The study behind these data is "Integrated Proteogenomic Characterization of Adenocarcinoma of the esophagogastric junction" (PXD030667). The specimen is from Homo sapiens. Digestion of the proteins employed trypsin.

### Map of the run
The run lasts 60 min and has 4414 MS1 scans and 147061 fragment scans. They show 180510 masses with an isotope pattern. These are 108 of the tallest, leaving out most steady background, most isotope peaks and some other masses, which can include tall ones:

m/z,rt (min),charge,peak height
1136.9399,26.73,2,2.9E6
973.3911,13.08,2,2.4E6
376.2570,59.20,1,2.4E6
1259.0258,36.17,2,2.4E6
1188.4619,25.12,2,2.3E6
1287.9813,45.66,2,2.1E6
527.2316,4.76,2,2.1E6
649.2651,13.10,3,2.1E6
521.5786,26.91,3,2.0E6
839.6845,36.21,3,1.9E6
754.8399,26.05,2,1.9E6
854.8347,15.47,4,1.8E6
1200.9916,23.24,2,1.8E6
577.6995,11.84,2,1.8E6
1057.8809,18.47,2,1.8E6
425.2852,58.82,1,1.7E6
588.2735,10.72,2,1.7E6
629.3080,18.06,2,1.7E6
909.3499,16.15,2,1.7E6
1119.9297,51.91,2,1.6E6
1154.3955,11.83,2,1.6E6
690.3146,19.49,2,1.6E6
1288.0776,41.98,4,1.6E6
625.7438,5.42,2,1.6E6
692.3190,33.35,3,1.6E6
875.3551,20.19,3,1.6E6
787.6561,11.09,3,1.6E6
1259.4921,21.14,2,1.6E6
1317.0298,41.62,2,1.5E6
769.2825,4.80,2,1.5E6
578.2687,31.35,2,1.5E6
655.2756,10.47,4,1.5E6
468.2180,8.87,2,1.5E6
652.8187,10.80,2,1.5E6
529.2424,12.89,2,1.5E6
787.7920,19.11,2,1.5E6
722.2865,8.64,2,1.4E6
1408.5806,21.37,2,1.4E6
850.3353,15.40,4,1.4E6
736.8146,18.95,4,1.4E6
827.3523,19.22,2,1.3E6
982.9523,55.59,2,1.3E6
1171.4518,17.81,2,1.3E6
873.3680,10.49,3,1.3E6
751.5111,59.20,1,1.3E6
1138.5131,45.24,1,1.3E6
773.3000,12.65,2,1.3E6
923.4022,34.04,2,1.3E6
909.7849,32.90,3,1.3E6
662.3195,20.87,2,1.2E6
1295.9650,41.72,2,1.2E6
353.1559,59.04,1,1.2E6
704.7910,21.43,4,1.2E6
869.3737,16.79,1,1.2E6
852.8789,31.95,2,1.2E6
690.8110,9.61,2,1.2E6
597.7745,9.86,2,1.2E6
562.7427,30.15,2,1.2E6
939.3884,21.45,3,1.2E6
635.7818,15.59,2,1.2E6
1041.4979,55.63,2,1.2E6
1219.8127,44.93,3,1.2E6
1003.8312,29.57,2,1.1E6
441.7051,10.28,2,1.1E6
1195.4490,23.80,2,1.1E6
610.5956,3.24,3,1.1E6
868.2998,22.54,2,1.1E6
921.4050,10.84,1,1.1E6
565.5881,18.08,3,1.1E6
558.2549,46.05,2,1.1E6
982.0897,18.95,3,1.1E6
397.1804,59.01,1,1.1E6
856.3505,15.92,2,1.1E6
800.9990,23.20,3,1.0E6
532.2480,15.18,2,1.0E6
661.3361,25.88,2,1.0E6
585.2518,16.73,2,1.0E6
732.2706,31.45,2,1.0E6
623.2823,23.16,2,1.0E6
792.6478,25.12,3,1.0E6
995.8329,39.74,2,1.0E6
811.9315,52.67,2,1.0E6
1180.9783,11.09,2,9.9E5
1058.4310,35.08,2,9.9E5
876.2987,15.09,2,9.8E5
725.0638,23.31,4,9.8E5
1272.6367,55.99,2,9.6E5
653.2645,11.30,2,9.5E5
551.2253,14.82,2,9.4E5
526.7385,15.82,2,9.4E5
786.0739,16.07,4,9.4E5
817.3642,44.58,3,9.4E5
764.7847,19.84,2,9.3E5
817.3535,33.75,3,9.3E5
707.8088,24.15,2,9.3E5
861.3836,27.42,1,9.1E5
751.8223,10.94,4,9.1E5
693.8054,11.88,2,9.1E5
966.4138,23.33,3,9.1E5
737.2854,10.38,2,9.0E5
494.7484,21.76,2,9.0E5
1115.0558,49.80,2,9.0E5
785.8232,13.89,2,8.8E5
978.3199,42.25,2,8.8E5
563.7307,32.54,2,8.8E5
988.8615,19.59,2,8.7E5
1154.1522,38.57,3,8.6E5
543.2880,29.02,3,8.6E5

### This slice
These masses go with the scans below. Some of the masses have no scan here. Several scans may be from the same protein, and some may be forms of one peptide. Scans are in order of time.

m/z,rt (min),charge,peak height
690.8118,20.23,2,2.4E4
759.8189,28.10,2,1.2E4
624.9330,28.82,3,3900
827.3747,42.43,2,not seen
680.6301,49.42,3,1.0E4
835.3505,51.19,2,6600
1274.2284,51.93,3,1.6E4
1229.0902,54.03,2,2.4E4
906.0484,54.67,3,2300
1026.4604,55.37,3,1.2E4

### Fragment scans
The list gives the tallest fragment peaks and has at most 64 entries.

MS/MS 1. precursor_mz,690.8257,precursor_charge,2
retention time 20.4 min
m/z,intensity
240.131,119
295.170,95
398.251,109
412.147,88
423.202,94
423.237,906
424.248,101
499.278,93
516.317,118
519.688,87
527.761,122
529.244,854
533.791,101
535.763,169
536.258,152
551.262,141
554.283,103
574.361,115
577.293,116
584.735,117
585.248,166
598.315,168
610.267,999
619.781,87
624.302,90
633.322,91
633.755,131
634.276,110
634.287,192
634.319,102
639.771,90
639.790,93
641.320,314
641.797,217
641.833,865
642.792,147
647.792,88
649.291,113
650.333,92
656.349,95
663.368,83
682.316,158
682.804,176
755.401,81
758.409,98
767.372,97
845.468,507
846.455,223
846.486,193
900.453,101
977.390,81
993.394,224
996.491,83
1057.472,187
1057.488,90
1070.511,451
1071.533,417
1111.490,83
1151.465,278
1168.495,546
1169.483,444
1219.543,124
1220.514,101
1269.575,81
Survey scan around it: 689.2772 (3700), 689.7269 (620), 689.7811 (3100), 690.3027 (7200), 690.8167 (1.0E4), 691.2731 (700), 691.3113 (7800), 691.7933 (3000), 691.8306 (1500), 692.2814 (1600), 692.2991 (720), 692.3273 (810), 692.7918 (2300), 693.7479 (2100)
Peak annotations: y4 = 516.317, y9 = 1111.490, y10 +G = 1168.495, y11^2 +V = 634.287, b9 = 993.394, y4-NH3 = 499.278, y6-H2O = 755.401, y10-H3PO4 = 1070.511, y10-NH3 = 1151.465, y10-H3PO4^2 = 535.763, b5-H2O = 423.237, b8-H3PO4 = 767.372, prec-H3PO4^2 = 641.833, prec-NH3^2 = 682.316
Plausible peptides:
- IVGNGS[+79.9663]EQQLQK	highly likely
Protein: Rab GTPase-activating protein 1 (RABGAP1, Q9Y3P9)

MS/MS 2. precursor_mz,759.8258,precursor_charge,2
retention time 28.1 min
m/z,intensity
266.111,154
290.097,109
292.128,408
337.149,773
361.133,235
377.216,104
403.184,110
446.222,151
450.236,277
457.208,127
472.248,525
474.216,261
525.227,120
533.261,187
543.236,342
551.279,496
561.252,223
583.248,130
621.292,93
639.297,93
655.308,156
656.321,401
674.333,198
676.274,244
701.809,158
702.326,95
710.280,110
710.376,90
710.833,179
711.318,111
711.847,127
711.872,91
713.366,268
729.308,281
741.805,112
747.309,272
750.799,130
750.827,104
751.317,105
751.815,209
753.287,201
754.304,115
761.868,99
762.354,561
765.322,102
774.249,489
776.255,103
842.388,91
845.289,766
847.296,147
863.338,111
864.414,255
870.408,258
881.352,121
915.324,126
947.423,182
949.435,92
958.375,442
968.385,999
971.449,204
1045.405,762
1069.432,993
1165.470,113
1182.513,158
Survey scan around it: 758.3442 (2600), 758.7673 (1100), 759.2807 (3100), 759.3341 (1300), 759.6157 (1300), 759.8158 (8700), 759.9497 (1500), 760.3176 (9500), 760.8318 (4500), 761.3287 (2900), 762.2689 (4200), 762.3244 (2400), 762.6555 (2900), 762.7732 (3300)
Peak annotations: y6 = 774.249, y7 +A = 845.289, y8 +I = 958.375, y9 +S = 1045.405, b4 = 361.133, b5 +L = 474.216, b6 +S = 561.252, b7 +I = 674.333, y6-H3PO4 = 676.274, y7-H3PO4 = 747.309, y9-H3PO4 = 947.423, b6-H2O = 543.236, b7-H2O = 656.321, a5 = 446.222, prec-H2O^2 = 750.799, int SSD = 290.097
Plausible peptides:
- ASSDLSIASS[+79.9663]EEDK	about even
- ASSDLSIAS[+79.9663]SEEDK	less likely
Protein: STE20-like serine/threonine-protein kinase (SLK, Q9H2G2)

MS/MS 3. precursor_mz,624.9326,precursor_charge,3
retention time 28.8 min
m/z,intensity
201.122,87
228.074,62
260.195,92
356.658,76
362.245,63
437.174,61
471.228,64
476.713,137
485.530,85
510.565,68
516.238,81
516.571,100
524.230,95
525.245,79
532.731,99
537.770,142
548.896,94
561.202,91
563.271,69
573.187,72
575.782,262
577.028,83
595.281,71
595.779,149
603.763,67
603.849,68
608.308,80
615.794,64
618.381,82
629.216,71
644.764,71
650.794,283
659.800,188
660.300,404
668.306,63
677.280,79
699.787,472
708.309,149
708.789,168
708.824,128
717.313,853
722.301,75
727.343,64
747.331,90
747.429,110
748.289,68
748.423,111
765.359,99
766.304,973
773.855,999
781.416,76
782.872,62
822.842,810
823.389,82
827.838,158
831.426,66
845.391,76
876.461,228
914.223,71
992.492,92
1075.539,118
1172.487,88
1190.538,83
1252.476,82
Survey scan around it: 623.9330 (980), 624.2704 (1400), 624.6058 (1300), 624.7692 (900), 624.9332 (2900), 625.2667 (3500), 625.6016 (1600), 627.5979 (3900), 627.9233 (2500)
Peak annotations: y2 +LK = 260.195, y5 +KET = 618.381, y6 +E = 747.429, y7 +E = 876.461, y9 +T[+79.9663]D = 1172.487, y11^2 +ED = 708.789, y12^2 +D = 766.304, y13^2 +L = 822.842, y13^3 = 548.896, y9-H3PO4^2 = 537.770, y10-H3PO4^2 = 595.281, y11-H3PO4^2 = 659.800, y11-H2O^2 = 699.787, y12-H3PO4^2 = 717.313, y13-H3PO4^2 = 773.855, y14-H3PO4^2 = 823.389, a2 = 201.122
Plausible peptides:
- EVLDEDT[+79.9663]DEEKETLK	almost certain
Protein: Rab GTPase-activating protein 1 (RABGAP1, Q9Y3P9)

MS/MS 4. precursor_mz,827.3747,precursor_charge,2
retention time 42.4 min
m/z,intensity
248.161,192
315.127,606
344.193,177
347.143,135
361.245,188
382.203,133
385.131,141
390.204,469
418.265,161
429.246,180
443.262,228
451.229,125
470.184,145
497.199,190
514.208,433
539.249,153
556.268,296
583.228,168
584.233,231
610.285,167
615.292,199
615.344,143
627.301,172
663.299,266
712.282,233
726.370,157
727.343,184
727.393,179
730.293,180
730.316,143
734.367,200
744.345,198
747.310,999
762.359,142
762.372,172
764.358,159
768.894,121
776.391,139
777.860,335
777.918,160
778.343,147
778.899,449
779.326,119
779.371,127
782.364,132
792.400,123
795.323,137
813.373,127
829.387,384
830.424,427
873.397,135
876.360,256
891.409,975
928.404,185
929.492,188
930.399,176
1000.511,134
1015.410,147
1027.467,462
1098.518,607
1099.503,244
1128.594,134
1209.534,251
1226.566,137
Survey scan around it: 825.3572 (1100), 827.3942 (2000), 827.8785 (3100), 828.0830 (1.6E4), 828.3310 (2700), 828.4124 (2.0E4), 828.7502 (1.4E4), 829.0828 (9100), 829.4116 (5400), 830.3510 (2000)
Peak annotations: y2 +TK = 248.161, y3 +L = 361.245, y4 +G = 418.265, y7 +S[+79.9663]EV = 813.373, y8 +D = 928.404, y9 +V = 1027.467, y10 +A = 1098.518, y11 +Q = 1226.566, y13^2 +NI = 727.343, b3 +EAN = 315.127, b5 +IQ = 556.268, b6 +A = 627.301, b7 +V = 726.370, y8-H3PO4 = 830.424, y9-H3PO4 = 929.492, y11-H3PO4 = 1128.594, y11-NH3 = 1209.534, b5-NH3 = 539.249, b6-NH3 = 610.285
Plausible peptides:
- EANIQAVDS[+79.9663]EVGLTK	highly likely
Protein: STE20-like serine/threonine-protein kinase (SLK, Q9H2G2)

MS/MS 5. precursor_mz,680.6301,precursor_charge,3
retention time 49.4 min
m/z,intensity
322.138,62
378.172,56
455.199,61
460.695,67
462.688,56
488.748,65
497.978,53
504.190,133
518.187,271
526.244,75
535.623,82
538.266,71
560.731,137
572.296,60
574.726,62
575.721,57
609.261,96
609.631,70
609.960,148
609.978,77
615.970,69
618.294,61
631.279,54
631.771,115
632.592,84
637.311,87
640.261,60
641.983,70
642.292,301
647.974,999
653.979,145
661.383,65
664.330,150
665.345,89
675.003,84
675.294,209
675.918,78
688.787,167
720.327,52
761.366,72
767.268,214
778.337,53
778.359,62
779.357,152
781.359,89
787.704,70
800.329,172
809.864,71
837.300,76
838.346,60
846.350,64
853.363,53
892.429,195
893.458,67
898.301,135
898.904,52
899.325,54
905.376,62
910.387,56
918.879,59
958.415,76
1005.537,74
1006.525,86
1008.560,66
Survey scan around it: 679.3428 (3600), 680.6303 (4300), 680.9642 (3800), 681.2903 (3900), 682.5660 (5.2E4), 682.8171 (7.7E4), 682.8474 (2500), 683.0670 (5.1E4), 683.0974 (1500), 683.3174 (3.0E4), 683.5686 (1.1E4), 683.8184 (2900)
Peak annotations: y6 = 664.330, y7 +D = 779.357, y8 +L = 892.429, y9 +L = 1005.537, y11^2 +MH = 637.311, y13^2 +S[+79.9663]D = 778.337, y16^3 +VRN = 642.292, b6 = 767.268, b7 +M = 898.301, b8^2 +H = 518.187, b9^2 +L = 574.726, b10^2 +L = 631.279, b11^2 +D = 688.787, b13^2 +LE = 809.864, b14^2 +S = 853.363, b15^2 +M = 918.879, b7-H3PO4 = 800.329, b15-NH3^2 = 910.387, prec-H3PO4^3 = 647.974
Plausible peptides:
- DVRNS[+79.9663]DMHLLDLESMGK	almost certain
Protein: Rab GTPase-activating protein 1 (RABGAP1, Q9Y3P9)

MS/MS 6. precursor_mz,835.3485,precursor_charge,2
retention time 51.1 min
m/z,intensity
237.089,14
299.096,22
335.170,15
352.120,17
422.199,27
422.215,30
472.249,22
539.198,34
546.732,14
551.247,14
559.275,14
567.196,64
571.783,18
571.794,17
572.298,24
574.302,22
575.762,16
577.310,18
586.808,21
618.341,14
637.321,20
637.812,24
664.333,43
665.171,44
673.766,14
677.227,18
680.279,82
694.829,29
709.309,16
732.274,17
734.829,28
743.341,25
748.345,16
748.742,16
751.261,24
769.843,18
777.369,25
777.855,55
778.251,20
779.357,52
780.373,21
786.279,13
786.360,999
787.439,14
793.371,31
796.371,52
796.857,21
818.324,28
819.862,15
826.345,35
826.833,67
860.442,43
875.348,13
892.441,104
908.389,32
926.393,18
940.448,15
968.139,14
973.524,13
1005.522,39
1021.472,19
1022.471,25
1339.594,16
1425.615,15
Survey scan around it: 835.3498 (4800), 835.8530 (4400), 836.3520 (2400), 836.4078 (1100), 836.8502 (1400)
Relative to scan 5, the neutral mass is about 370.19 Da lighter. Recurring here: scan 5's y6, y7, y8, y9 and y11^2.
Peak annotations: y3 +MGK = 335.170, y4 +S = 422.199, y5 +E = 551.247, y6 +L = 664.333, y7 +D = 779.357, y8 +L = 892.441, y9 +L = 1005.522, y10^2 +H = 571.794, y11^2 +M = 637.321, y12^2 +D = 694.829, b5 = 665.171, b6 +L = 778.251, b3-H3PO4 = 299.096, b5-H3PO4 = 567.196, b6-H3PO4 = 680.279, b7-H3PO4 = 793.371, b8-H3PO4 = 908.389, b9-H3PO4 = 1021.472, b10-H3PO4^2 = 575.762, b13-H3PO4 = 1425.615, prec-H3PO4^2 = 786.360, prec-H2O^2 = 826.345, prec-NH3^2 = 826.833
Plausible peptides:
- NS[+79.9663]DMHLLDLESMGK	almost certain
Protein: Rab GTPase-activating protein 1 (RABGAP1, Q9Y3P9)

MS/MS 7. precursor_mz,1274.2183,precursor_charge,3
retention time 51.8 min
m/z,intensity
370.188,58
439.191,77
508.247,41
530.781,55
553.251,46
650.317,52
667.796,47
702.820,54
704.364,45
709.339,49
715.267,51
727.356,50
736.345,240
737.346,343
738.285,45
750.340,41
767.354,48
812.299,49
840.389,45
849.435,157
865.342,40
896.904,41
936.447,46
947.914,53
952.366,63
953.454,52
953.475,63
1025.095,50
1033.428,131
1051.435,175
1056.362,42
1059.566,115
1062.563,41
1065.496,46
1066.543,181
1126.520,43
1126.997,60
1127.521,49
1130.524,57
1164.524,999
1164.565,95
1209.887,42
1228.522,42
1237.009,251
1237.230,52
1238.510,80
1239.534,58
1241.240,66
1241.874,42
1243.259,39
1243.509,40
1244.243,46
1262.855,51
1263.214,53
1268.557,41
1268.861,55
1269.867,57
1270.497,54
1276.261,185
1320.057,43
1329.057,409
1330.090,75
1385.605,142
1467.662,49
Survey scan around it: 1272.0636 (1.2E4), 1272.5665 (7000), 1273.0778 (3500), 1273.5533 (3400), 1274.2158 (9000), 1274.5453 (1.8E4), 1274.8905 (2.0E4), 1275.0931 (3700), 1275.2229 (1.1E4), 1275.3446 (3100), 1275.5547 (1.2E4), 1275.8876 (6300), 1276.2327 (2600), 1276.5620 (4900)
Peak annotations: y8 = 736.345, y9 +L = 849.435, y11 +PL = 1059.566, y14^2 +NDE = 709.339, y23^2 = 1237.009, y25^2 +PS = 1329.057, y26^2 +I = 1385.605, b8 = 865.342, b9 +S = 952.366, b10 +V = 1051.435, b11 +I = 1164.524, y23-NH3^2 = 1228.522, y25-H2O^2 = 1320.057, b8-H3PO4 = 767.354, b10-H3PO4 = 953.475, b10-H2O = 1033.428, b11-H3PO4 = 1066.543, prec-NH3^3 = 1268.557
Plausible peptides:
- LPQSGS[+79.9663]QSSVIPSPPEDDEEEDNDEPLLSGSGDVSK	less likely
- LPQS[+79.9663]GSQSSVIPSPPEDDEEEDNDEPLLSGSGDVSK	less likely
- LPQSGSQS[+79.9663]SVIPSPPEDDEEEDNDEPLLSGSGDVSK	less likely
Protein: Rab GTPase-activating protein 1 (RABGAP1, Q9Y3P9)

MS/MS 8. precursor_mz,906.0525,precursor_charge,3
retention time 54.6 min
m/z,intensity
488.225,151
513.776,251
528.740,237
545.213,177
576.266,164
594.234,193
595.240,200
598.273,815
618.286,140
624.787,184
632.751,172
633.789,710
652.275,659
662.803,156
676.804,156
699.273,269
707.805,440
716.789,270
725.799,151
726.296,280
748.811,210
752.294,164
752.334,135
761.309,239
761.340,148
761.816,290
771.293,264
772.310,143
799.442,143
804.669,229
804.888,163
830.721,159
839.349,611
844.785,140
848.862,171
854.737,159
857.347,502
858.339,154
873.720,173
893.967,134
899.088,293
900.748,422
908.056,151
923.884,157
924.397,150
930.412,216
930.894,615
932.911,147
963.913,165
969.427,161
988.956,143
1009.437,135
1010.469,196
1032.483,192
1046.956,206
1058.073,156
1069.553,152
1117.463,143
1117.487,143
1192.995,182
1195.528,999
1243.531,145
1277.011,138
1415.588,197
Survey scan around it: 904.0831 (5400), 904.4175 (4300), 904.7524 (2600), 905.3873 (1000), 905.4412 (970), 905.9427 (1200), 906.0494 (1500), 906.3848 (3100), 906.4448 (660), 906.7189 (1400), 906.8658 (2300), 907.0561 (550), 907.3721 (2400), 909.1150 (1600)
Peak annotations: y6 = 771.293, y8 +VV = 969.427, y10 +PE = 1195.528, y10^2 = 598.273, y11^2 +A = 633.789, y15^2 = 930.412, y17^2 +GT = 1009.437, b5 = 699.273, b7 +GT = 857.347, b9 +PY = 1117.463, b10^2 +W = 652.275, b11^2 +M[+15.9949] = 725.799, b12^2 +A = 761.309, b15^2 +PEV = 923.884, b17^2 +VM[+15.9949] = 1046.956, y11-H2O^2 = 624.787, b4-H3PO4 = 488.225, b7-H2O = 839.349, b11-H3PO4^2 = 676.804, b11-H2O^2 = 716.789, b12-H2O^2 = 752.294, b20-H3PO4^2 = 1192.995, b21-NH3^2 = 1277.011, int PYWM[+15.9949] = 594.234, b12^2+i = 761.816
Plausible peptides:
- RDS[+79.9663]FIGTPYWM[+15.9949]APEVVM[+15.9949]C[+57.0215]ETSK	highly likely
Protein: STE20-like serine/threonine-protein kinase (SLK, Q9H2G2)

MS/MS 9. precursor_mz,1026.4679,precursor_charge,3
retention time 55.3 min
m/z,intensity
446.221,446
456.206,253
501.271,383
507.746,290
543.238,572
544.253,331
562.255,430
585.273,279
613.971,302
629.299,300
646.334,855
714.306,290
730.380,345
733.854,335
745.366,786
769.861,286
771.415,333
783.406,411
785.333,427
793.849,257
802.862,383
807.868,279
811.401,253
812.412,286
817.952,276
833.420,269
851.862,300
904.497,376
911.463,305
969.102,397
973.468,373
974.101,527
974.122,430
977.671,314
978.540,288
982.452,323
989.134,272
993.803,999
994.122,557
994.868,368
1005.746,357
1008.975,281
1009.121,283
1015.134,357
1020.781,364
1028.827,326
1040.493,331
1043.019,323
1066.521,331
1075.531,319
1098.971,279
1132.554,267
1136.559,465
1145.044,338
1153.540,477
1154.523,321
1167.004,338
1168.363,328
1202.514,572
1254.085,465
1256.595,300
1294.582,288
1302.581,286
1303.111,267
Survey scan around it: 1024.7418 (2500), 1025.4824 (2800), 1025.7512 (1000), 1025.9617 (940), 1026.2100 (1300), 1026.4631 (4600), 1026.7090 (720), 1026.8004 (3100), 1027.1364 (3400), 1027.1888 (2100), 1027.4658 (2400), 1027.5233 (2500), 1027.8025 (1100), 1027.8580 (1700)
Peak annotations: y8 = 904.497, y20^2 = 1167.004, y21^2 +A = 1202.514, y23^2 +SI = 1302.581, b8 = 745.366, y21-H3PO4^2 = 1153.540, b5-H2O = 456.206, b6-H2O = 543.238, prec-H3PO4^3 = 993.803, prec-NH3^3 = 1020.781
Plausible peptides:
- ASSDLSIASSEEDKLS[+79.9663]QNAC[+57.0215]ILESVSEK	less likely
- ASSDLSIASSEEDKLSQNAC[+57.0215]ILES[+79.9663]VSEK	less likely
- ASSDLSIASS[+79.9663]EEDKLSQNAC[+57.0215]ILESVSEK	less likely
Protein: STE20-like serine/threonine-protein kinase (SLK, Q9H2G2), if the peptide is right

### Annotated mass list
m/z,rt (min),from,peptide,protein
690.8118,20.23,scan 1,IVGNGS[+79.9663]EQQLQK,RABGAP1
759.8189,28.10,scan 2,ASSDLSIASS[+79.9663]EEDK (site uncertain),SLK
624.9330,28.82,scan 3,EVLDEDT[+79.9663]DEEKETLK,RABGAP1
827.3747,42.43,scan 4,EANIQAVDS[+79.9663]EVGLTK,SLK
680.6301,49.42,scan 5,DVRNS[+79.9663]DMHLLDLESMGK,RABGAP1
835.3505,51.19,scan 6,NS[+79.9663]DMHLLDLESMGK,RABGAP1
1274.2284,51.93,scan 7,LPQSGS[+79.9663]QSSVIPSPPEDDEEEDNDEPLLSGSGDVSK (site uncertain),RABGAP1
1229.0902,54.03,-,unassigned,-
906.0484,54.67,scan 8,RDS[+79.9663]FIGTPYWM[+15.9949]APEVVM[+15.9949]C[+57.0215]ETSK,SLK
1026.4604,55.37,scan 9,ASSDLSIASSEEDKLS[+79.9663]QNAC[+57.0215]ILESVSEK (only a guess),"SLK, if the peptide is right"

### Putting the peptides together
- Scans 1, 3, 5, 6 and 7: 5 peptides of Rab GTPase-activating protein 1 (RABGAP1, Q9Y3P9). These scans cover residues 51-62, 356-372, 496-531 and 990-1004 of its 1069 residues.
- Scans 2, 4 and 8: 3 peptides of STE20-like serine/threonine-protein kinase (SLK, Q9H2G2). These scans cover residues 187-208, 339-352 and 510-524 of its 1235 residues. Scan 9 may belong here too.